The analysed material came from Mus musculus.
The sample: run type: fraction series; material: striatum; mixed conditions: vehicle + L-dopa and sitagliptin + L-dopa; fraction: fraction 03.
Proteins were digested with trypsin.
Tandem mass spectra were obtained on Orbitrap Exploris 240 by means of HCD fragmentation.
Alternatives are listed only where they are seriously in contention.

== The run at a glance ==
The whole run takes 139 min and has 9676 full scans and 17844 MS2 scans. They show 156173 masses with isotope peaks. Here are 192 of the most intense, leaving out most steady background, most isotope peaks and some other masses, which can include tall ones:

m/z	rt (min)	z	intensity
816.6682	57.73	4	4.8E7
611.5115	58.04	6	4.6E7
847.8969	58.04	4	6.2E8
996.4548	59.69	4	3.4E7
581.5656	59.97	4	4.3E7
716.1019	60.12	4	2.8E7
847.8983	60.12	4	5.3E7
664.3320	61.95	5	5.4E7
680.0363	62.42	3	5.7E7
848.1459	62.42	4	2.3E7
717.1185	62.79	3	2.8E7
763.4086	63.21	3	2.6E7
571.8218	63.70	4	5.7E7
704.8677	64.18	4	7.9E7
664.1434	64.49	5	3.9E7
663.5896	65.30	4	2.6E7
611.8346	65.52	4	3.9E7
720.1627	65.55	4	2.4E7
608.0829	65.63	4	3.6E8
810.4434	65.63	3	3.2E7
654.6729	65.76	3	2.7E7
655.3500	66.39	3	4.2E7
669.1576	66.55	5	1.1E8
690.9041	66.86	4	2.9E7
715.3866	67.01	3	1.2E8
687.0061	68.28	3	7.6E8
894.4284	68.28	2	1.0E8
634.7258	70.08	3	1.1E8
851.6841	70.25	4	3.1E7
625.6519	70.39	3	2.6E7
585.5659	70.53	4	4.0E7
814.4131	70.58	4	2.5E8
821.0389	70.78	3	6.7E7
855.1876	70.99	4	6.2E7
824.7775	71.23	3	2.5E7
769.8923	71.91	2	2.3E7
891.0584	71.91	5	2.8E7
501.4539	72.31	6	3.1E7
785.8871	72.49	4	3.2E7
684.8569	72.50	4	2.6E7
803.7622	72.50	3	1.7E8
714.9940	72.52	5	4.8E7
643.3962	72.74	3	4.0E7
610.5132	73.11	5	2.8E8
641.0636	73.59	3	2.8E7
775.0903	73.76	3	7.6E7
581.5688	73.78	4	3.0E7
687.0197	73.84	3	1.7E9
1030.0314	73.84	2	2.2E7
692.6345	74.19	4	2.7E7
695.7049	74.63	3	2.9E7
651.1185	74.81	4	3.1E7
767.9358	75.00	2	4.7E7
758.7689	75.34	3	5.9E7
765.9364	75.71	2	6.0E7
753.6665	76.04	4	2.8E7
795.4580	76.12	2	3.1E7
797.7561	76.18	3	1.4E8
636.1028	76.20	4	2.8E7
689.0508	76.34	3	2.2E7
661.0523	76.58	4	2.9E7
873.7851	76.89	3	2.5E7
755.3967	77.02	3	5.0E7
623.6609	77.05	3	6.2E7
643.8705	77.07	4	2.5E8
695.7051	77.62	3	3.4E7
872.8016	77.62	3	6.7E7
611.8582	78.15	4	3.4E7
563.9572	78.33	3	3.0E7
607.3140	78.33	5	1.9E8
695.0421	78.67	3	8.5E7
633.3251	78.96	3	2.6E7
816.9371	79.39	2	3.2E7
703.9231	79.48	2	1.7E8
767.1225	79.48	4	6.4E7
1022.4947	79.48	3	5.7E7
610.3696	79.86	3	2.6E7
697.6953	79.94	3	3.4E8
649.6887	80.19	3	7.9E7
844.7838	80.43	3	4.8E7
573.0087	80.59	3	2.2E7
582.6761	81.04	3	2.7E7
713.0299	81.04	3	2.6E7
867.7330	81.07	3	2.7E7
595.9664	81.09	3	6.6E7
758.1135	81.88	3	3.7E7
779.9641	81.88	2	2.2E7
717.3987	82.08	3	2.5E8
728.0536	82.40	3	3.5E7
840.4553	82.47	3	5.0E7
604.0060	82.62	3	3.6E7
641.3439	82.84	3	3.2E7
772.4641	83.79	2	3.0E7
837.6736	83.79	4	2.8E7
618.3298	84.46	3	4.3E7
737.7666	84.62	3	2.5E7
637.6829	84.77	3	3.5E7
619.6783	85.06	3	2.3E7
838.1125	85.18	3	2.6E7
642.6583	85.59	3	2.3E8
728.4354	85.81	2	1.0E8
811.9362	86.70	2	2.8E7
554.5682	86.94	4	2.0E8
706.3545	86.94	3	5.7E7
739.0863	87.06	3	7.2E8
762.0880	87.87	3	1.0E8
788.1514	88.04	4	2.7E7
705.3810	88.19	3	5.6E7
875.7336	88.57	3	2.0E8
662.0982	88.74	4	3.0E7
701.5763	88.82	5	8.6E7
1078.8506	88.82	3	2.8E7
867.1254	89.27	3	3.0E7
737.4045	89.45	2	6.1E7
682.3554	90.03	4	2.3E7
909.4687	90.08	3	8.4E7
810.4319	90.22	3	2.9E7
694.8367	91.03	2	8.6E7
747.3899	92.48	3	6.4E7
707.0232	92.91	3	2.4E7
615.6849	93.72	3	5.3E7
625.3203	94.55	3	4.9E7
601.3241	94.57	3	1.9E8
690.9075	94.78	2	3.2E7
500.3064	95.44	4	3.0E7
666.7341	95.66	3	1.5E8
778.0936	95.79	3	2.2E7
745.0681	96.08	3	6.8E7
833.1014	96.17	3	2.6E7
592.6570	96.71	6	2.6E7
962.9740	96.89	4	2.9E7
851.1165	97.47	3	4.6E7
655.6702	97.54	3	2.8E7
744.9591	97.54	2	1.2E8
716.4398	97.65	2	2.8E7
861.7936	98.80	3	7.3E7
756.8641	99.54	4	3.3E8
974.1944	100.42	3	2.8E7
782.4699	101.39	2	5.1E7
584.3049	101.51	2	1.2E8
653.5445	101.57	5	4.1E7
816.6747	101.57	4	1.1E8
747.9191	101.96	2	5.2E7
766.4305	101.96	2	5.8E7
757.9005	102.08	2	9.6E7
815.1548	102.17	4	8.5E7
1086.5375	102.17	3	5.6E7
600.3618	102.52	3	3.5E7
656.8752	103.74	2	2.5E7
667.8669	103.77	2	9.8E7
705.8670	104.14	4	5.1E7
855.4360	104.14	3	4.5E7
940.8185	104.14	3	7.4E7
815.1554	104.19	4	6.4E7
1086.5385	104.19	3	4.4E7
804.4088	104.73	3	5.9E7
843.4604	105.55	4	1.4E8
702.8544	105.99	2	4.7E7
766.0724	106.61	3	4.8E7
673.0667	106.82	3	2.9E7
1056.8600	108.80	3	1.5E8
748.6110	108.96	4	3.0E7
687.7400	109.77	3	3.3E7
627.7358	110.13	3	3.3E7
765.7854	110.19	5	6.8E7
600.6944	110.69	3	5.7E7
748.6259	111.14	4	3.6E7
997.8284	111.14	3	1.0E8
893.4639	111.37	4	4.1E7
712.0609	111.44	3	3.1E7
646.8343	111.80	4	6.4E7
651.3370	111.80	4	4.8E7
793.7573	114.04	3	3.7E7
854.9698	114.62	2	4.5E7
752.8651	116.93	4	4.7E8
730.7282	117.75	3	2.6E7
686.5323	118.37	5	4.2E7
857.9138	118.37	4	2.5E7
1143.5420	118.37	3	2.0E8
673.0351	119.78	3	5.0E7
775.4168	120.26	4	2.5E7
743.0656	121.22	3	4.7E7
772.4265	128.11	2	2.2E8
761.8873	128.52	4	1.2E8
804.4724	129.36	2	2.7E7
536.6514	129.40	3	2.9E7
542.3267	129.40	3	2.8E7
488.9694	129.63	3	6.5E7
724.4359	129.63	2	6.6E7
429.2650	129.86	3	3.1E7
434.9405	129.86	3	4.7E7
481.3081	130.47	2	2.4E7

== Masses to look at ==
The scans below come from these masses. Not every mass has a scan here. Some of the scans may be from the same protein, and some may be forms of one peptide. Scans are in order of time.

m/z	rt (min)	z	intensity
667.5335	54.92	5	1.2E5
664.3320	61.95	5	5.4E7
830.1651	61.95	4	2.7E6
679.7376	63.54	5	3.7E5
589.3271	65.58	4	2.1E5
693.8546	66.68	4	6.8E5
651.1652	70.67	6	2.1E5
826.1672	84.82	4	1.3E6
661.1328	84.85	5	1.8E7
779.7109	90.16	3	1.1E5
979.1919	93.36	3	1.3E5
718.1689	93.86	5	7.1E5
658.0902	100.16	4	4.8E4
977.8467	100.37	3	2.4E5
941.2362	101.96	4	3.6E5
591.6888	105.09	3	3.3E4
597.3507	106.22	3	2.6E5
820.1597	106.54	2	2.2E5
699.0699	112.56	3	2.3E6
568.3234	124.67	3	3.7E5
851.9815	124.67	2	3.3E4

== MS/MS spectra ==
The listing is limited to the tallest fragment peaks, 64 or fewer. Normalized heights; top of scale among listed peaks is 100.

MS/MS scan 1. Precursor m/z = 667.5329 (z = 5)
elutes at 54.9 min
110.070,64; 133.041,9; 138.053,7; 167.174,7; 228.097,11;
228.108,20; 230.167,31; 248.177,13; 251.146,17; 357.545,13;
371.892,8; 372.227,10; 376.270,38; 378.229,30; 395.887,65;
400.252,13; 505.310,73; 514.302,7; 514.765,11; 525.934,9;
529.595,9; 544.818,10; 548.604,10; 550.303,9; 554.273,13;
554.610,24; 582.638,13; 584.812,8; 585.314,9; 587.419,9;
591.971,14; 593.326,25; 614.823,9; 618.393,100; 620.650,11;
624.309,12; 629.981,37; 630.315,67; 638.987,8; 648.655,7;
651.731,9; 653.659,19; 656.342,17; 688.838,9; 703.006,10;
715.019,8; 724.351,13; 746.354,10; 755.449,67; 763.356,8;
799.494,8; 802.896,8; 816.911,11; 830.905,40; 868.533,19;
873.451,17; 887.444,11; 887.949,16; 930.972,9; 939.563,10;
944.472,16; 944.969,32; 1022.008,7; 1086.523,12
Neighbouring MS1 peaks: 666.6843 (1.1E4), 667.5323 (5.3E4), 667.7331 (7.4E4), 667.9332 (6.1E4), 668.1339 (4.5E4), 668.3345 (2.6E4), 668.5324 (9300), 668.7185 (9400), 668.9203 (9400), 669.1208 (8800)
Leading candidate: [+229.1629]-K[+229.1629]PDRDDW[+15.9949]ESGLNAM[+15.9949]EC[+57.0215]ALHLEK[+229.1629]
Estimated probability: 70%
Other contenders: nothing close
Source protein: Ferritin heavy chain (Fth1, P09528), if the peptide is right
Interpreted peaks:
m/z 110.070: imm H
m/z 133.041: imm C(cam)
m/z 230.167: cleaved tag
m/z 251.146: int LH
m/z 357.545: b5 3+
m/z 376.270: y1
m/z 378.229: y4 2+
m/z 395.887: b6 3+
m/z 400.252: b3 2+
m/z 505.310: y2
m/z 550.303: y7 2+
m/z 554.273: b10 3+
m/z 554.610: b10 3+ isotope
m/z 584.812: b6-NH3 2+
m/z 585.314: b6-NH3 2+ isotope
m/z 587.419: b1
m/z 591.971: b11 3+
m/z 593.326: b6 2+
m/z 614.823: y8 2+
m/z 618.393: y3
m/z 629.981: b12 3+
m/z 630.315: b12 3+ isotope
m/z 653.659: b13 3+
m/z 755.449: y4
m/z 799.494: b3
m/z 830.905: b10 2+
m/z 868.533: y5
m/z 887.444: b11 2+
m/z 887.949: b11 2+ isotope
m/z 939.563: y6
m/z 944.472: b12 2+
m/z 944.969: b12 2+ isotope

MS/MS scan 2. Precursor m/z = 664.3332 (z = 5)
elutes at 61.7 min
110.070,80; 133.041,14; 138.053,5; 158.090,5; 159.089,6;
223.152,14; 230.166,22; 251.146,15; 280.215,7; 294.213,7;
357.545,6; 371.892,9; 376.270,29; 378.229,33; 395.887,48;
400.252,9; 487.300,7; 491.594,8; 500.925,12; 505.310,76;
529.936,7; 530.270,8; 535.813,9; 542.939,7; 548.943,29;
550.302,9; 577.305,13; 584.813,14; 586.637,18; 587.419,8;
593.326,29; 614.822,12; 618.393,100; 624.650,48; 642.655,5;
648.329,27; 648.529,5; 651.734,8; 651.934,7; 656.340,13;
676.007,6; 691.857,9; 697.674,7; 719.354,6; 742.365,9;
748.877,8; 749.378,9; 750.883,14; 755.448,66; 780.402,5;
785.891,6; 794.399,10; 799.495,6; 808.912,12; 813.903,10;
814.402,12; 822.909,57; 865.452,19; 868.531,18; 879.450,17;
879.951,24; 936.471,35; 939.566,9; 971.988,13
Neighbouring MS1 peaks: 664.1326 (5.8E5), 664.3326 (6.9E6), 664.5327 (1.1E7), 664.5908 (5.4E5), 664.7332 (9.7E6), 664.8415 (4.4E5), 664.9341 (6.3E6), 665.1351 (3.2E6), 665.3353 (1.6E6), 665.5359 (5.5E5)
Leading candidate: [+229.1629]-K[+229.1629]PDRDDWESGLNAM[+15.9949]EC[+57.0215]ALHLEK[+229.1629]
Estimated probability: 99%
Other contenders: nothing close
Source protein: Ferritin heavy chain (Fth1, P09528)
Interpreted peaks:
m/z 110.070: imm H
m/z 133.041: imm C(cam)
m/z 159.089: imm W
m/z 223.152: int LH-CO
m/z 230.166: cleaved tag
m/z 251.146: int LH
m/z 294.213: b1 2+
m/z 357.545: b5 3+
m/z 376.270: y1
m/z 378.229: y4 2+
m/z 395.887: b6 3+
m/z 400.252: b3 2+
m/z 487.300: y2-H2O
m/z 500.925: b8 3+
m/z 505.310: y2
m/z 529.936: b9 3+
m/z 530.270: b9 3+ isotope
m/z 535.813: b5 2+
m/z 548.943: b10 3+
m/z 550.302: y7 2+
m/z 584.813: b6-NH3 2+
m/z 586.637: b11 3+
m/z 587.419: b1
m/z 593.326: b6 2+
m/z 614.822: y8 2+
m/z 618.393: y3
m/z 624.650: b12 3+
m/z 648.329: b13 3+
m/z 742.365: b8-NH3 2+
m/z 750.883: b8 2+
m/z 755.448: y4
m/z 785.891: b9-NH3 2+
m/z 794.399: b9 2+
m/z 799.495: b3
m/z 813.903: b10-H2O 2+
m/z 814.402: b10-NH3 2+
m/z 822.909: b10 2+
m/z 868.531: y5
m/z 879.450: b11 2+
m/z 879.951: b11 2+ isotope
m/z 936.471: b12 2+
m/z 939.566: y6
m/z 971.988: b13 2+

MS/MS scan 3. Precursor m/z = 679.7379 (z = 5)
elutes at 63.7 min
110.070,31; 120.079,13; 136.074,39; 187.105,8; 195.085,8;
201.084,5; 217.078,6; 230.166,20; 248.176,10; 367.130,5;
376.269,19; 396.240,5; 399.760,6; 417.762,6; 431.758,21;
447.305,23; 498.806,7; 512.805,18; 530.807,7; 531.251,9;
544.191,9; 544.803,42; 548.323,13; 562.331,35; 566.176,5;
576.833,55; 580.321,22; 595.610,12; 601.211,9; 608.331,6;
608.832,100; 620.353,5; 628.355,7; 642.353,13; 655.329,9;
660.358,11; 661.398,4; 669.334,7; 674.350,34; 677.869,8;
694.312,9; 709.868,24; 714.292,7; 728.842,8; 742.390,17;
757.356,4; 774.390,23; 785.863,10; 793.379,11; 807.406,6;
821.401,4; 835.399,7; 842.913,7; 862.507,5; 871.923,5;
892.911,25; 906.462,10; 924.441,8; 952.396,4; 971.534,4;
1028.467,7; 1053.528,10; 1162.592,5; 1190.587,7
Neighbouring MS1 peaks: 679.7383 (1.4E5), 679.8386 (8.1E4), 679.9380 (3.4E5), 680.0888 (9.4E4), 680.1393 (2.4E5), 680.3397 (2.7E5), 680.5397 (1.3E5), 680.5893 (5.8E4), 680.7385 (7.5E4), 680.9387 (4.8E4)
Leading candidate: [+229.1629]-K[+229.1629]M[+15.9949]GAPEAGMAEYLFDK[+229.1629]HTLGHGDES
Estimated probability: 99%
Other contenders: nothing close
Source protein: Ferritin heavy chain (Fth1, P09528)
Interpreted peaks:
m/z 110.070: imm H
m/z 120.079: imm F
m/z 136.074: imm Y
m/z 195.085: int GH
m/z 201.084: int EA
m/z 217.078: y2-H2O
m/z 230.166: cleaved tag
m/z 367.130: int GHGD
m/z 396.240: b3 2+
m/z 431.758: b4 2+
m/z 544.191: y5
m/z 544.803: b6 2+
m/z 580.321: b7 2+
m/z 601.211: y6
m/z 608.832: b8 2+
m/z 620.353: int FDK[+229.1629]
m/z 655.329: y10 2+
m/z 674.350: b9 2+
m/z 709.868: b10 2+
m/z 714.292: y7
m/z 774.390: b11 2+
m/z 842.913: y13 2+
m/z 862.507: b4
m/z 924.441: y14 2+
m/z 952.396: y9

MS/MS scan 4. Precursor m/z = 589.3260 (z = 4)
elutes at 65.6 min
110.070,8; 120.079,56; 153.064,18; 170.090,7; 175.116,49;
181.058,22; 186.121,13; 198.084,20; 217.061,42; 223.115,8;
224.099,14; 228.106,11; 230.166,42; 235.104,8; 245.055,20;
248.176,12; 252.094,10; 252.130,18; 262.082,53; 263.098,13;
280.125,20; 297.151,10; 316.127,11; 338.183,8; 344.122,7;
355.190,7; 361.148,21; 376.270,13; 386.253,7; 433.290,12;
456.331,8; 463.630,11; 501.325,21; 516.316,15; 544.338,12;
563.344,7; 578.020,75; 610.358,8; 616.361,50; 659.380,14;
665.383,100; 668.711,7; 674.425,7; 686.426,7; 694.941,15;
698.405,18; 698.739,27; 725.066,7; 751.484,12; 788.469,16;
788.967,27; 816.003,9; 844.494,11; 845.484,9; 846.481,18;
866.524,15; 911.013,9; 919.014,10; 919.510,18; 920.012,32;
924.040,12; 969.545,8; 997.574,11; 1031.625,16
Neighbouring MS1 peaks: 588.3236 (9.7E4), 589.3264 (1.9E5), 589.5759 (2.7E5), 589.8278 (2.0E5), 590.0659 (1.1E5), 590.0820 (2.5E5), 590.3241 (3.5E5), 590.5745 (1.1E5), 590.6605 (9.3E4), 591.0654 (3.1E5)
Leading candidate: M[+15.9949]NVFDTELK[+229.1629]GLSK[+229.1629]IER
Estimated probability: 99%
Other contenders: nothing close
Source protein: Sarcoplasmic/endoplasmic reticulum calcium ATPase 2 (Atp2a2, O55143)
Interpreted peaks:
m/z 120.079: imm F
m/z 175.116: y1
m/z 198.084: b2-CH4SO
m/z 230.166: cleaved tag
m/z 235.104: int FD-CO
m/z 245.055: b2-NH3
m/z 262.082: b2
m/z 263.098: int FD
m/z 297.151: b3-CH4SO
m/z 344.122: b3-NH3
m/z 361.148: b3
m/z 463.630: y8 3+
m/z 501.325: y9 3+
m/z 516.316: y7 2+
m/z 544.338: y10 3+
m/z 578.020: y11 3+
m/z 616.361: y12 3+
m/z 665.383: y13 3+
m/z 686.426: y8-NH3 2+
m/z 694.941: y8 2+
m/z 698.405: y14 3+
m/z 698.739: y14 3+ isotope
m/z 751.484: y9 2+
m/z 816.003: y10 2+
m/z 844.494: y5-NH3
m/z 866.524: y11 2+
m/z 924.040: y12 2+
m/z 997.574: y13 2+
m/z 1031.625: y7

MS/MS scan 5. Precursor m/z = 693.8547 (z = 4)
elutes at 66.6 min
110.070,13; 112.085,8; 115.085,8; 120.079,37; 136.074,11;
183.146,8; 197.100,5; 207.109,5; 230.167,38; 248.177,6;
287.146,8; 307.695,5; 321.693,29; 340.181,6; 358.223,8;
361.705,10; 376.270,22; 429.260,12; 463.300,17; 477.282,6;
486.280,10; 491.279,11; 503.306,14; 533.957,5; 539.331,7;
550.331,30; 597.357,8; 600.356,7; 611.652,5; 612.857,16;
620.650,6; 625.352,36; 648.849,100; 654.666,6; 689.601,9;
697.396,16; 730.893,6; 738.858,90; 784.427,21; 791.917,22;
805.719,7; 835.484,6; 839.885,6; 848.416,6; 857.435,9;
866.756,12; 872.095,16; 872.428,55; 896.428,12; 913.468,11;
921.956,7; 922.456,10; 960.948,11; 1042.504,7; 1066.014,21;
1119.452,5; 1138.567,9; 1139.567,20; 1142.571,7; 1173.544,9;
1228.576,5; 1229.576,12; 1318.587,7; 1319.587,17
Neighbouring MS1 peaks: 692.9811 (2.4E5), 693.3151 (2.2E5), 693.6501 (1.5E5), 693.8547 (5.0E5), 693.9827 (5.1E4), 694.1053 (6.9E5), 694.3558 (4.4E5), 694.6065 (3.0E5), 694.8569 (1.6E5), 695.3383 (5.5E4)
Leading candidate: [+229.1629]-GAAGRPLELSDFRMEESFSSK[+229.1629]
Estimated probability: 99%
Other contenders: nothing close
Source protein: Lamina-associated polypeptide 2, isoforms beta/delta/epsilon/gamma (Tmpo, Q61029)
Interpreted peaks:
m/z 112.085: imm R-NH3
m/z 120.079: imm F
m/z 230.167: cleaved tag
m/z 321.693: b5 2+
m/z 340.181: int PLE
m/z 358.223: b2
m/z 361.705: b6-NH3 2+
m/z 376.270: y1
m/z 429.260: b3
m/z 463.300: y2
m/z 486.280: b4
m/z 491.279: b8 2+
m/z 533.957: b13 3+
m/z 550.331: y3
m/z 620.650: b15 3+
m/z 625.352: b5-NH3
m/z 648.849: b11 2+
m/z 689.601: p-NH3 4+
m/z 697.396: y4
m/z 738.858: y10 2+
m/z 784.427: y5
m/z 791.917: b13-NH3 2+
m/z 835.484: b7-NH3
m/z 839.885: y12 2+
m/z 857.435: b14-NH3 2+
m/z 896.428: y13 2+
m/z 913.468: y6
m/z 921.956: b15-NH3 2+
m/z 922.456: b15-NH3 2+ isotope
m/z 960.948: y14 2+
m/z 1042.504: y7
m/z 1066.014: y16 2+
m/z 1173.544: y8

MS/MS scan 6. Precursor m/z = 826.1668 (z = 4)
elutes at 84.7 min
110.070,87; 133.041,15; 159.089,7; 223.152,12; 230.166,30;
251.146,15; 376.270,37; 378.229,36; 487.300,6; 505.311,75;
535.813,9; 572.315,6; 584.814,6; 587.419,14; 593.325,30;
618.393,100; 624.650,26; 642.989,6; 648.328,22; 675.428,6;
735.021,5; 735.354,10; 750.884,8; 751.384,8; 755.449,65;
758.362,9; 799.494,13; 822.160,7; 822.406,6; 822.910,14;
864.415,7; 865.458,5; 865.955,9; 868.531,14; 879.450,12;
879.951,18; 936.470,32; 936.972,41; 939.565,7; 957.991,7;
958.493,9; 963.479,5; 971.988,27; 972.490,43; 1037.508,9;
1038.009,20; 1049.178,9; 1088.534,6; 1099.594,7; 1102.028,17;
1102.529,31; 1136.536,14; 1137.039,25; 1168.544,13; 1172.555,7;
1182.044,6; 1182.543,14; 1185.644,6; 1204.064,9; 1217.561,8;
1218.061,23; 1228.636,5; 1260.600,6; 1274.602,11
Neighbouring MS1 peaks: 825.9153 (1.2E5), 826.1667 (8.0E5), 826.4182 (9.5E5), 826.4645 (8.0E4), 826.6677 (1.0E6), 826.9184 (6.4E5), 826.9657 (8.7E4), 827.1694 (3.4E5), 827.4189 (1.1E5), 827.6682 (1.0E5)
Compared with scan 2, this peptide measures about 15.99 Da lighter. Shared peaks include scan 2's b13 3+, y1, y2, y3, y4, y4 2+, y5 and y6.
Leading candidate: [+229.1629]-K[+229.1629]PDRDDWESGLNAMEC[+57.0215]ALHLEK[+229.1629]
Estimated probability: 99%
Other contenders: nothing close
Source protein: Ferritin heavy chain (Fth1, P09528)
Interpreted peaks:
m/z 110.070: imm H
m/z 133.041: imm C(cam)
m/z 159.089: imm W
m/z 223.152: int LH-CO
m/z 230.166: cleaved tag
m/z 251.146: int LH
m/z 376.270: y1
m/z 378.229: y4 2+
m/z 487.300: y2-H2O
m/z 505.311: y2
m/z 535.813: b5 2+
m/z 584.814: b6-NH3 2+
m/z 587.419: b1
m/z 593.325: b6 2+
m/z 618.393: y3
m/z 624.650: b12 3+
m/z 648.328: b13 3+
m/z 735.021: b15 3+
m/z 735.354: b15 3+ isotope
m/z 750.884: b8 2+
m/z 751.384: b8 2+ isotope
m/z 755.449: y4
m/z 799.494: b3
m/z 822.910: b10 2+
m/z 868.531: y5
m/z 879.450: b11 2+
m/z 879.951: b11 2+ isotope
m/z 936.470: b12 2+
m/z 936.972: b12 2+ isotope
m/z 939.565: y6
m/z 963.479: b13-NH3 2+
m/z 971.988: b13 2+
m/z 972.490: b13 2+ isotope
m/z 1037.508: b14 2+
m/z 1038.009: b14 2+ isotope
m/z 1099.594: y7
m/z 1102.028: b15 2+
m/z 1102.529: b15 2+ isotope
m/z 1182.044: b16 2+
m/z 1182.543: b16 2+ isotope
m/z 1185.644: b6
m/z 1217.561: b17 2+
m/z 1218.061: b17 2+ isotope
m/z 1228.636: y8

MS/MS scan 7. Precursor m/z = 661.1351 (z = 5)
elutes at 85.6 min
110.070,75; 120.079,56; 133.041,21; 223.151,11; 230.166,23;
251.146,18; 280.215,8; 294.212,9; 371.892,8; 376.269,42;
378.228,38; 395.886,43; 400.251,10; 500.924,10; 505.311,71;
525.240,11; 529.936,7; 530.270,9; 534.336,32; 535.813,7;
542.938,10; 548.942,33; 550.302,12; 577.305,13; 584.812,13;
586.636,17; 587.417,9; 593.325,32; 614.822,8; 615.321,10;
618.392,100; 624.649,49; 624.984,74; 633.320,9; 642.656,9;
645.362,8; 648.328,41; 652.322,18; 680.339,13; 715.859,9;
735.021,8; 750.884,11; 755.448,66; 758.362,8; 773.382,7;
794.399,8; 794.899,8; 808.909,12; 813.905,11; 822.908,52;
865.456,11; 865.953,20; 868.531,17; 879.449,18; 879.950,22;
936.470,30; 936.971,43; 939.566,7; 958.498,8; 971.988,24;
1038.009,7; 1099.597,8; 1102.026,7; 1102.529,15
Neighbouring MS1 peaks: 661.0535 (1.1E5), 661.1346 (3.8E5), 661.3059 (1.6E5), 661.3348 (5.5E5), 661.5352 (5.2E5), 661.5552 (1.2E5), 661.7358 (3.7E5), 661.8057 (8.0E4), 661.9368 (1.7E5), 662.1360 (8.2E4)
Same neutral mass as scan 6, in a different charge state. Recurring here: that scan's y1, y2, y3, y4, y4 2+, y5, y6 and y7.
Leading candidate: [+229.1629]-K[+229.1629]PDRDDWESGLNAMEC[+57.0215]ALHLEK[+229.1629]
Estimated probability: 99%
Other contenders: nothing close
Source protein: Ferritin heavy chain (Fth1, P09528)
Interpreted peaks:
m/z 110.070: imm H
m/z 133.041: imm C(cam)
m/z 223.151: int LH-CO
m/z 230.166: cleaved tag
m/z 251.146: int LH
m/z 294.212: b1 2+
m/z 376.269: y1
m/z 378.228: y4 2+
m/z 395.886: b6 3+
m/z 400.251: b3 2+
m/z 500.924: b8 3+
m/z 505.311: y2
m/z 529.936: b9 3+
m/z 530.270: b9 3+ isotope
m/z 535.813: b5 2+
m/z 548.942: b10 3+
m/z 550.302: y7 2+
m/z 584.812: b6-NH3 2+
m/z 586.636: b11 3+
m/z 587.417: b1
m/z 593.325: b6 2+
m/z 614.822: y8 2+
m/z 615.321: y8 2+ isotope
m/z 618.392: y3
m/z 624.649: b12 3+
m/z 624.984: b12 3+ isotope
m/z 648.328: b13 3+
m/z 680.339: y9 2+
m/z 715.859: y10 2+
m/z 735.021: b15 3+
m/z 750.884: b8 2+
m/z 755.448: y4
m/z 794.399: b9 2+
m/z 794.899: b9 2+ isotope
m/z 813.905: b10-H2O 2+
m/z 822.908: b10 2+
m/z 868.531: y5
m/z 879.449: b11 2+
m/z 879.950: b11 2+ isotope
m/z 936.470: b12 2+
m/z 936.971: b12 2+ isotope
m/z 939.566: y6
m/z 971.988: b13 2+
m/z 1099.597: y7
m/z 1102.026: b15 2+
m/z 1102.529: b15 2+ isotope

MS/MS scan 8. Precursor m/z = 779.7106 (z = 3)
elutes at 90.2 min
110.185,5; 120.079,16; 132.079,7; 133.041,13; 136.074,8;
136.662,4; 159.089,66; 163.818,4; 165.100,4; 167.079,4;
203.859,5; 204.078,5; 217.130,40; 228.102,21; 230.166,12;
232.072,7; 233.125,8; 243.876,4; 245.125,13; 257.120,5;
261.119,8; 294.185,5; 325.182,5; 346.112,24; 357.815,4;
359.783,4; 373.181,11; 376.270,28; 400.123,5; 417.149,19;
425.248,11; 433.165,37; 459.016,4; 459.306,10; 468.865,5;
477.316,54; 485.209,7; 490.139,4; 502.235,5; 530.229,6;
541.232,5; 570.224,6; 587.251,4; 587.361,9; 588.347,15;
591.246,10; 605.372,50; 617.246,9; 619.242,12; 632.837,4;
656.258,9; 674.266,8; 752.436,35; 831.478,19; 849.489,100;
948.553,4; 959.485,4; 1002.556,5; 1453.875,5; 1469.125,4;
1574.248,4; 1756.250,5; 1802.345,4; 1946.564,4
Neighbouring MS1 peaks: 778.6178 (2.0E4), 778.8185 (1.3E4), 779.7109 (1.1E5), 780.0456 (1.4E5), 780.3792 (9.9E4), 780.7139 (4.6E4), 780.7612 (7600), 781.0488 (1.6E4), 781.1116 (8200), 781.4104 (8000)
Leading candidate: C[+57.0215]ANALGPSPYGDWVPFQTK[+229.1629]
Estimated probability: 99%
Other contenders: nothing close
Source protein: Tyrosine-protein kinase receptor TYRO3 (Tyro3, P55144)
Interpreted peaks:
m/z 120.079: imm F
m/z 133.041: a1
m/z 136.074: imm Y
m/z 159.089: imm W
m/z 204.078: a2
m/z 217.130: int PF-CO
m/z 230.166: cleaved tag
m/z 232.072: b2
m/z 233.125: int PY-CO
m/z 245.125: int PF
m/z 257.120: int ANA
m/z 261.119: int PY
m/z 294.185: y3-H2O 2+
m/z 346.112: b3
m/z 373.181: int PFQ
m/z 376.270: y1
m/z 400.123: b4-NH3
m/z 417.149: b4
m/z 425.248: y5 2+
m/z 433.165: int PYGD
m/z 459.306: y2-H2O
m/z 477.316: y2
m/z 502.235: a5
m/z 530.229: b5
m/z 570.224: b6-NH3
m/z 587.251: b6
m/z 587.361: y3-H2O
m/z 588.347: y3-NH3
m/z 605.372: y3
m/z 617.246: int PSPYGD
m/z 619.242: int PYGDW
m/z 752.436: y4
m/z 831.478: y5-H2O
m/z 849.489: y5
m/z 948.553: y6

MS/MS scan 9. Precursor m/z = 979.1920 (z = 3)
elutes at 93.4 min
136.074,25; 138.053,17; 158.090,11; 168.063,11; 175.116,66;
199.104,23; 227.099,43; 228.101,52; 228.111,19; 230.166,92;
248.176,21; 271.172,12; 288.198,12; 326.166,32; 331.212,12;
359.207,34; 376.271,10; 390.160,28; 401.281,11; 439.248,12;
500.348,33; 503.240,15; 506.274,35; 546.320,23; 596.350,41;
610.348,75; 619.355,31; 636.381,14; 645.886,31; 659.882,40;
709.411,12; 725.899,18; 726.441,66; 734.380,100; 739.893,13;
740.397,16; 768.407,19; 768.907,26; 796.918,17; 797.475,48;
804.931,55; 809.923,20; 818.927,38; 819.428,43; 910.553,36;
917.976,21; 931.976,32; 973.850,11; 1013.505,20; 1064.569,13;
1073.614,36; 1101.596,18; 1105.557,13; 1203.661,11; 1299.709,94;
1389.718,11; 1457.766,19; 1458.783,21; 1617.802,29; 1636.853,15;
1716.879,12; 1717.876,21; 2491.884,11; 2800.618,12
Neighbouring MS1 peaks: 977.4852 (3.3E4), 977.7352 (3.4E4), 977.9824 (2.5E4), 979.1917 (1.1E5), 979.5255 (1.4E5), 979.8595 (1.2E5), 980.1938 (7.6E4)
Leading candidate: [+229.1629]-EFLDK[+229.1629]QVC[+57.0215]GTPEYIAPEVILR
Estimated probability: 99%
Other contenders: nothing close
Source protein: Microtubule-associated serine/threonine-protein kinase 1 (Mast1, Q9R1L5) (or a close relative)
Interpreted peaks:
m/z 136.074: imm Y
m/z 158.090: y1-NH3
m/z 175.116: y1
m/z 199.104: int TP
m/z 227.099: int PE
m/z 230.166: cleaved tag
m/z 271.172: y2-NH3
m/z 288.198: y2
m/z 326.166: int PEV
m/z 331.212: a1
m/z 359.207: b1
m/z 390.160: int PEY
m/z 401.281: y3
m/z 439.248: int PEVI
m/z 500.348: y4
m/z 503.240: int PEYI
m/z 506.274: b2
m/z 546.320: b5 2+
m/z 610.348: b6 2+
m/z 619.355: b3
m/z 659.882: b7 2+
m/z 709.411: y6-NH3
m/z 726.441: y6
m/z 734.380: b4
m/z 739.893: b8 2+
m/z 740.397: b8 2+ isotope
m/z 768.407: b9 2+
m/z 768.907: b9 2+ isotope
m/z 797.475: y7
m/z 809.923: b10-H2O 2+
m/z 818.927: b10 2+
m/z 819.428: b10 2+ isotope
m/z 910.553: y8
m/z 931.976: b12 2+
m/z 1013.505: b13 2+
m/z 1073.614: y9
m/z 1101.596: y17 2+
m/z 1105.557: b15 2+
m/z 1299.709: y11
m/z 1457.766: y13
m/z 1617.802: y14
m/z 1636.853: b10
m/z 1716.879: y15
m/z 1717.876: y15 isotope

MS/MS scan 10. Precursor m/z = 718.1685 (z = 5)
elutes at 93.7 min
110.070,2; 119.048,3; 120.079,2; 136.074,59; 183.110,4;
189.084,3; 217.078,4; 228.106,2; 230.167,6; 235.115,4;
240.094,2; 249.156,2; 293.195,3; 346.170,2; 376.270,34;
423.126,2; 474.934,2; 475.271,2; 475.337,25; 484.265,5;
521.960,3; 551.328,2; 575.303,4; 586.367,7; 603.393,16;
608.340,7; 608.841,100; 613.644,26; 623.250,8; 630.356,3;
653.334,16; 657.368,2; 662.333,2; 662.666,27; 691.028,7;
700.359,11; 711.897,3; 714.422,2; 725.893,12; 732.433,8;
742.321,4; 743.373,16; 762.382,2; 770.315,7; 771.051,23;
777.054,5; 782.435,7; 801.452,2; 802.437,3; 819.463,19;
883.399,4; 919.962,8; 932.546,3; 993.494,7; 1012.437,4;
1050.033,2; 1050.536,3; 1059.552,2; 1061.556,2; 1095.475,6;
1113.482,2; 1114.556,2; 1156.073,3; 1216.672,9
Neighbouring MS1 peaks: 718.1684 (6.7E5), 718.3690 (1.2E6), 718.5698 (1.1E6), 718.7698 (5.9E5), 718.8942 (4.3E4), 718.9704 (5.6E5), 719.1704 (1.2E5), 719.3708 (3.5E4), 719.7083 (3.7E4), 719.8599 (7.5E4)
Leading candidate: [+229.1629]-LATDK[+229.1629]NDPHLC[+57.0215]DFIETYYLSEQVK[+229.1629]
Estimated probability: 99%
Other contenders: nothing close
Source protein: Ferritin heavy chain (Fth1, P09528)
Interpreted peaks:
m/z 110.070: imm H
m/z 120.079: imm F
m/z 136.074: imm Y
m/z 189.084: int TD-CO
m/z 217.078: int TD
m/z 230.167: cleaved tag
m/z 235.115: int PH
m/z 376.270: y1
m/z 423.126: int C[+57.0215]DF
m/z 475.337: y2
m/z 484.265: b9 3+
m/z 521.960: b10 3+
m/z 551.328: b6 2+
m/z 575.303: b11 3+
m/z 586.367: y3-NH3
m/z 603.393: y3
m/z 608.841: b7 2+
m/z 613.644: b12 3+
m/z 623.250: int PHLC[+57.0215]D
m/z 630.356: b4
m/z 657.368: b8 2+
m/z 662.666: b13 3+
m/z 700.359: b14 3+
m/z 714.422: y4-H2O
m/z 725.893: b9 2+
m/z 732.433: y4
m/z 743.373: b15 3+
m/z 770.315: int PHLC[+57.0215]DF
m/z 777.054: b16 3+
m/z 782.435: b10 2+
m/z 801.452: y5-H2O
m/z 802.437: y5-NH3
m/z 819.463: y5
m/z 919.962: b12 2+
m/z 932.546: y6
m/z 993.494: b13 2+
m/z 1050.033: b14 2+
m/z 1050.536: b14 2+ isotope
m/z 1114.556: b15 2+
m/z 1156.073: b16-H2O 2+
m/z 1216.672: b7

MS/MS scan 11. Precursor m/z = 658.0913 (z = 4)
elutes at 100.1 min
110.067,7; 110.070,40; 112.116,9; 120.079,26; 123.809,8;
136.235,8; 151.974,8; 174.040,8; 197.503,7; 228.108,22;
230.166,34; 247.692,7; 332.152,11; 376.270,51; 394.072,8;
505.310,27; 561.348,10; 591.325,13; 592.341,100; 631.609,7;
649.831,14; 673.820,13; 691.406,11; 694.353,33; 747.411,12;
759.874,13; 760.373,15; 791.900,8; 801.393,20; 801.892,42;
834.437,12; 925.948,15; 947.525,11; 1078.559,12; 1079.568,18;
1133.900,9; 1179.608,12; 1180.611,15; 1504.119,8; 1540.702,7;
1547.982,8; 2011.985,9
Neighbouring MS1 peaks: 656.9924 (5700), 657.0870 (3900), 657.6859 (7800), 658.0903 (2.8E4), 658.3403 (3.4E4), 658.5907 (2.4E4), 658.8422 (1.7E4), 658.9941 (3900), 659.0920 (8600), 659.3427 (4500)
Leading candidate: [+229.1629]-LAFGESLMTHAMTFTAVSEK[+229.1629]
Estimated probability: 99%
Other contenders: nothing close
Source protein: Bleomycin hydrolase (Blmh, Q8R016)
Interpreted peaks:
m/z 110.070: imm H
m/z 120.079: imm F
m/z 230.166: cleaved tag
m/z 376.270: y1
m/z 505.310: y2
m/z 561.348: b3
m/z 592.341: y3
m/z 649.831: b10-H2O 2+
m/z 691.406: y4
m/z 694.353: b11 2+
m/z 747.411: b5
m/z 759.874: b12 2+
m/z 760.373: b12 2+ isotope
m/z 801.393: b13-H2O 2+
m/z 834.437: b6
m/z 947.525: b7
m/z 1078.559: b8
m/z 1179.608: b9
m/z 1180.611: b9 isotope
m/z 2011.985: y16

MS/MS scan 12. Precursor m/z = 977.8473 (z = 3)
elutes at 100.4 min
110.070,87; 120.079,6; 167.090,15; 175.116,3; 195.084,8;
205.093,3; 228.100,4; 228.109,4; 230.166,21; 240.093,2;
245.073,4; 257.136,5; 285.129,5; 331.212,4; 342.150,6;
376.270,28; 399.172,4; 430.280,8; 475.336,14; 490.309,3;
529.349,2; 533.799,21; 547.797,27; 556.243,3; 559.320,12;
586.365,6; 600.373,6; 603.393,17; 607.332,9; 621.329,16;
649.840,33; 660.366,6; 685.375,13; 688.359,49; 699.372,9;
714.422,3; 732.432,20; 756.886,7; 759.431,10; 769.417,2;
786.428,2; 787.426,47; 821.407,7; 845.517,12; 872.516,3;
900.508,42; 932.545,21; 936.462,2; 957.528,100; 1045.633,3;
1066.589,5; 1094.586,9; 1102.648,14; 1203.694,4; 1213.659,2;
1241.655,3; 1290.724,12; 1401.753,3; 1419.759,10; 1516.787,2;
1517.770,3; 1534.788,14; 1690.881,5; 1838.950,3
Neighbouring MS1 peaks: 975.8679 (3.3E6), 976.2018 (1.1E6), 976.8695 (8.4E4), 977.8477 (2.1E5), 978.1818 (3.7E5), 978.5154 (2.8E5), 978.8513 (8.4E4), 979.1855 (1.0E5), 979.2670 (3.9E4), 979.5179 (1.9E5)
Leading candidate: [+229.1629]-TVEEVLGHFGVN[+0.9840]ESTGLSLEQVK[+229.1629]
Estimated probability: 99%
Other contenders: nothing close
Source protein: Sarcoplasmic/endoplasmic reticulum calcium ATPase 2 (Atp2a2, O55143)
Interpreted peaks:
m/z 110.070: imm H
m/z 120.079: imm F
m/z 167.090: int GH-CO
m/z 195.084: int GH
m/z 205.093: int FG
m/z 230.166: cleaved tag
m/z 245.073: int N[+0.9840]E
m/z 257.136: int HF-CO
m/z 285.129: int HF
m/z 331.212: b1
m/z 342.150: int GHF
m/z 376.270: y1
m/z 399.172: int GHFG
m/z 430.280: b2
m/z 475.336: y2
m/z 547.797: b8 2+
m/z 559.320: b3
m/z 586.365: y3-NH3
m/z 603.393: y3
m/z 621.329: b9 2+
m/z 649.840: b10 2+
m/z 660.366: a4
m/z 688.359: b4
m/z 699.372: b11 2+
m/z 714.422: y4-H2O
m/z 732.432: y4
m/z 756.886: b12 2+
m/z 759.431: a5
m/z 769.417: b5-H2O
m/z 787.426: b5
m/z 821.407: b13 2+
m/z 845.517: y5
m/z 872.516: a6
m/z 900.508: b6
m/z 932.545: y6
m/z 957.528: b7
m/z 1045.633: y7
m/z 1066.589: a8
m/z 1094.586: b8
m/z 1102.648: y8
m/z 1203.694: y9
m/z 1213.659: a9
m/z 1241.655: b9
m/z 1290.724: y10
m/z 1401.753: y11-H2O
m/z 1419.759: y11
m/z 1516.787: y12-H2O
m/z 1517.770: y12-NH3
m/z 1534.788: y12
m/z 1690.881: y14

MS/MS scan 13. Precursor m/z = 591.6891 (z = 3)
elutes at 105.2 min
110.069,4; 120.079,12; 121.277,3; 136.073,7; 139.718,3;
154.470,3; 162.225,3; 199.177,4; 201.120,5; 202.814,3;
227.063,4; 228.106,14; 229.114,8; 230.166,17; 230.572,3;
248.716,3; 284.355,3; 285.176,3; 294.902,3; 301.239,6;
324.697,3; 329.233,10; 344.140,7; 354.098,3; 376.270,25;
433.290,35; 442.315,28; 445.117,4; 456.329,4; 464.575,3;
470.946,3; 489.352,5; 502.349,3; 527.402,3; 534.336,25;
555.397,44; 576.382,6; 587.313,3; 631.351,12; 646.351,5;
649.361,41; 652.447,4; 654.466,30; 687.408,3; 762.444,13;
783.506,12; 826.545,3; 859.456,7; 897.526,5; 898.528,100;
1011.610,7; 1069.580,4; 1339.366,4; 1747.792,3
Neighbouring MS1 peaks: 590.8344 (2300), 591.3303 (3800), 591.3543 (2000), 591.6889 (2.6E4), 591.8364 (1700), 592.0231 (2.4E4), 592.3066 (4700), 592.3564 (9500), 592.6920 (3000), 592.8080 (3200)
Leading candidate: [+229.1629]-VLIVEDIIDTGK[+229.1629]
Estimated probability: 99%
Other contenders: nothing close
Source protein: Hypoxanthine-guanine phosphoribosyltransferase (Hprt1, P00493)
Interpreted peaks:
m/z 201.120: int VE-CO
m/z 229.114: int VE
m/z 230.166: cleaved tag
m/z 301.239: a1
m/z 329.233: b1
m/z 344.140: int VED
m/z 376.270: y1
m/z 433.290: y2
m/z 442.315: b2
m/z 527.402: a3
m/z 534.336: y3
m/z 555.397: b3
m/z 631.351: y4-H2O
m/z 649.361: y4
m/z 654.466: b4
m/z 762.444: y5
m/z 783.506: b5
m/z 898.528: b6
m/z 1011.610: b7

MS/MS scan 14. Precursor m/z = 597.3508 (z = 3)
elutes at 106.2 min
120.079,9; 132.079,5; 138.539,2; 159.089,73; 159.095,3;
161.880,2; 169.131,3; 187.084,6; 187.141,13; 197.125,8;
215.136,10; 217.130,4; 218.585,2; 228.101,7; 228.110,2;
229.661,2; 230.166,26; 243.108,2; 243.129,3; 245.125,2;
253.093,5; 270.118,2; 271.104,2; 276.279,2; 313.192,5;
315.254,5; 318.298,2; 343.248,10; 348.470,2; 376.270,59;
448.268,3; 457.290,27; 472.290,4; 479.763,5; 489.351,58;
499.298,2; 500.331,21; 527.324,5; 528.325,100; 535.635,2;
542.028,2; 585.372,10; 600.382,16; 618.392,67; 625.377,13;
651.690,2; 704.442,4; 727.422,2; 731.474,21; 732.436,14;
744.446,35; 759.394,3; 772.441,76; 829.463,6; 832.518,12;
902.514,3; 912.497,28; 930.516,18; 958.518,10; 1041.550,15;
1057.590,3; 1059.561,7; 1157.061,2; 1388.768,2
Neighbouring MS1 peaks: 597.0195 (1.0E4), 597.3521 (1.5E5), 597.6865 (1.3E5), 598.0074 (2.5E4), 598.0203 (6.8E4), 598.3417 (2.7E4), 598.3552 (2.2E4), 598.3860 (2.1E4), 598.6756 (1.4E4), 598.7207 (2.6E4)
Leading candidate: [+229.1629]-LNAPFWTIELK[+229.1629]
Estimated probability: 99%
Other contenders: nothing close
Source protein: Multiple epidermal growth factor-like domains protein 9 (Megf9, Q8BH27)
Interpreted peaks:
m/z 120.079: imm F
m/z 159.089: imm W
m/z 187.141: int TI-CO
m/z 197.125: int TI-H2O
m/z 215.136: int TI
m/z 217.130: int PF-CO
m/z 230.166: cleaved tag
m/z 243.129: int IE
m/z 245.125: int PF
m/z 315.254: a1
m/z 343.248: b1
m/z 376.270: y1
m/z 457.290: b2
m/z 489.351: y2
m/z 500.331: a3
m/z 528.325: b3
m/z 600.382: y3-H2O
m/z 618.392: y3
m/z 625.377: b4
m/z 731.474: y4
m/z 744.446: a5
m/z 772.441: b5
m/z 832.518: y5
m/z 958.518: b6
m/z 1041.550: b7-H2O
m/z 1059.561: b7

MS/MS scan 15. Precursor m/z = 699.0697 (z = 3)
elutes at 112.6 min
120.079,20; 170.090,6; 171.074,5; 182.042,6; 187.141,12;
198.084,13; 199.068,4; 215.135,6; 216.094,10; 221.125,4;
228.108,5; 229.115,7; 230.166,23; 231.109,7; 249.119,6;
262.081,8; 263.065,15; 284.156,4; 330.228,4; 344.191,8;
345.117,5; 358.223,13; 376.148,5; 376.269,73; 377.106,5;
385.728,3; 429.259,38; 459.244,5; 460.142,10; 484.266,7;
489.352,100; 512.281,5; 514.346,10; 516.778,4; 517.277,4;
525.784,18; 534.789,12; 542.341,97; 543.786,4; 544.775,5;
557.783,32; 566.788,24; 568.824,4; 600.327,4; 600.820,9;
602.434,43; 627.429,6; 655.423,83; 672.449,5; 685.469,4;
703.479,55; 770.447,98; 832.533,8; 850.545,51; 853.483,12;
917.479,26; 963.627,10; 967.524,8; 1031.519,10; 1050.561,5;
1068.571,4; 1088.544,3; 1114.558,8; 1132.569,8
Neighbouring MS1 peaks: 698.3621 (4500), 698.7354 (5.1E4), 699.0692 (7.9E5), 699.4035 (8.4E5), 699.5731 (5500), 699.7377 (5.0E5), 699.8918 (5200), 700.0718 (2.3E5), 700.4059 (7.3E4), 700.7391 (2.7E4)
Leading candidate: [+229.1629]-QALIDM[+15.9949]NTLFTLLK[+229.1629]
Estimated probability: 99%
Other contenders: nothing close
Source protein: Iron-sulfur clusters transporter ABCB7, mitochondrial (Abcb7, Q61102)
Interpreted peaks:
m/z 120.079: imm F
m/z 187.141: int TL-CO
m/z 198.084: int NT-H2O
m/z 215.135: int TL
m/z 216.094: int NT
m/z 221.125: int FT-CO
m/z 229.115: int ID
m/z 230.166: cleaved tag
m/z 231.109: int FT-H2O
m/z 249.119: int FT
m/z 262.081: int M[+15.9949]N
m/z 263.065: int DM[+15.9949]
m/z 330.228: a1
m/z 358.223: b1
m/z 376.148: int IDM[+15.9949]
m/z 376.269: y1
m/z 377.106: int DM[+15.9949]N
m/z 429.259: b2
m/z 489.352: y2
m/z 514.346: a3
m/z 542.341: b3
m/z 602.434: y3
m/z 627.429: a4
m/z 655.423: b4
m/z 685.469: y4-H2O
m/z 703.479: y4
m/z 770.447: b5
m/z 832.533: y5-H2O
m/z 850.545: y5
m/z 853.483: b6-CH4SO
m/z 917.479: b6
m/z 963.627: y6
m/z 967.524: b7-CH4SO
m/z 1031.519: b7
m/z 1068.571: b8-CH4SO
m/z 1114.558: b8-H2O
m/z 1132.569: b8

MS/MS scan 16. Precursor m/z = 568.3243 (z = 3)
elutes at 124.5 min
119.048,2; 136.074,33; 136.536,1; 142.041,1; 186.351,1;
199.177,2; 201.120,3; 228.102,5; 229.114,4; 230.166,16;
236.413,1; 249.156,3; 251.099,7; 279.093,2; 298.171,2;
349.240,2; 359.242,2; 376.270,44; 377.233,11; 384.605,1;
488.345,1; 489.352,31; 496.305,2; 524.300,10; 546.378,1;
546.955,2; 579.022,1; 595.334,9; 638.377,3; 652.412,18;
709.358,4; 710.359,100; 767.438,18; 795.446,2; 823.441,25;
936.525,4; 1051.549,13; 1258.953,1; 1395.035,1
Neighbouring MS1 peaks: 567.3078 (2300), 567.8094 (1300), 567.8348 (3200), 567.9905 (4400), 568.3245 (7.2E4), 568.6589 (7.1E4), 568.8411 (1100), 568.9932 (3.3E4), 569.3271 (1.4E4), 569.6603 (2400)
Leading candidate: [+229.1629]-FFADLLDYIK[+229.1629]
Estimated probability: 99%
Other contenders: nothing close
Source protein: Hypoxanthine-guanine phosphoribosyltransferase (Hprt1, P00493)
Interpreted peaks:
m/z 136.074: imm Y
m/z 201.120: int DL-CO
m/z 229.114: int DL
m/z 230.166: cleaved tag
m/z 251.099: int DY-CO
m/z 279.093: int DY
m/z 349.240: a1
m/z 359.242: y1-NH3
m/z 376.270: y1
m/z 377.233: b1
m/z 489.352: y2
m/z 496.305: a2
m/z 524.300: b2
m/z 595.334: b3
m/z 652.412: y3
m/z 710.359: b4
m/z 767.438: y4
m/z 795.446: a5
m/z 823.441: b5
m/z 936.525: b6
m/z 1051.549: b7

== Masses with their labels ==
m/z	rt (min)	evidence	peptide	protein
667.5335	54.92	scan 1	[+229.1629]-K[+229.1629]PDRDDW[+15.9949]ESGLNAM[+15.9949]EC[+57.0215]ALHLEK[+229.1629] (uncertain)	Fth1, if the peptide is right
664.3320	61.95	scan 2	[+229.1629]-K[+229.1629]PDRDDWESGLNAM[+15.9949]EC[+57.0215]ALHLEK[+229.1629]	Fth1
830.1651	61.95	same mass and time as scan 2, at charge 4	[+229.1629]-K[+229.1629]PDRDDWESGLNAM[+15.9949]EC[+57.0215]ALHLEK[+229.1629]	Fth1
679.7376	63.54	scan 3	[+229.1629]-K[+229.1629]M[+15.9949]GAPEAGMAEYLFDK[+229.1629]HTLGHGDES	Fth1
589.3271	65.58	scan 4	M[+15.9949]NVFDTELK[+229.1629]GLSK[+229.1629]IER	Atp2a2
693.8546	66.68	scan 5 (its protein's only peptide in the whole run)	[+229.1629]-GAAGRPLELSDFRMEESFSSK[+229.1629]	Tmpo (rests on one peptide)
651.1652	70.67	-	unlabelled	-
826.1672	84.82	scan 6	[+229.1629]-K[+229.1629]PDRDDWESGLNAMEC[+57.0215]ALHLEK[+229.1629]	Fth1
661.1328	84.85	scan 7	[+229.1629]-K[+229.1629]PDRDDWESGLNAMEC[+57.0215]ALHLEK[+229.1629]	Fth1
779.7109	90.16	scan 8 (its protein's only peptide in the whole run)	C[+57.0215]ANALGPSPYGDWVPFQTK[+229.1629]	Tyro3 (rests on one peptide)
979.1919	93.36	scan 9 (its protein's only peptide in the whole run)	[+229.1629]-EFLDK[+229.1629]QVC[+57.0215]GTPEYIAPEVILR	Mast1 (or a close relative) (rests on one peptide)
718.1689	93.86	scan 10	[+229.1629]-LATDK[+229.1629]NDPHLC[+57.0215]DFIETYYLSEQVK[+229.1629]	Fth1
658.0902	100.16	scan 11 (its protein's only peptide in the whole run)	[+229.1629]-LAFGESLMTHAMTFTAVSEK[+229.1629]	Blmh (rests on one peptide)
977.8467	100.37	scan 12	[+229.1629]-TVEEVLGHFGVN[+0.9840]ESTGLSLEQVK[+229.1629]	Atp2a2
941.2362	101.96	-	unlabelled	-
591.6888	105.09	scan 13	[+229.1629]-VLIVEDIIDTGK[+229.1629]	Hprt1
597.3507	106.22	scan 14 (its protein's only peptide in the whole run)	[+229.1629]-LNAPFWTIELK[+229.1629]	Megf9 (rests on one peptide)
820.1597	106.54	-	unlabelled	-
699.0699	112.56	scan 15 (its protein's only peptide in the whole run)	[+229.1629]-QALIDM[+15.9949]NTLFTLLK[+229.1629]	Abcb7 (rests on one peptide)
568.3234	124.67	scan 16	[+229.1629]-FFADLLDYIK[+229.1629]	Hprt1
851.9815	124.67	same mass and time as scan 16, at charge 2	[+229.1629]-FFADLLDYIK[+229.1629]	Hprt1

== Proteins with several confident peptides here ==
- Scans 2, 3, 6, 7 and 10: 3 peptides of Ferritin heavy chain (Fth1, P09528). These scans cover residues 88-109, 121-144 and 158-182 of its 182 residues. Scan 1 may belong here too.
- Scans 4 and 12: 2 peptides of Sarcoplasmic/endoplasmic reticulum calcium ATPase 2 (Atp2a2, O55143). These scans cover residues 8-30 and 452-467 of its 1044 residues.
- Scans 13 and 16: 2 peptides of Hypoxanthine-guanine phosphoribosyltransferase (Hprt1, P00493). These scans cover residues 74-83 and 130-141 of its 218 residues.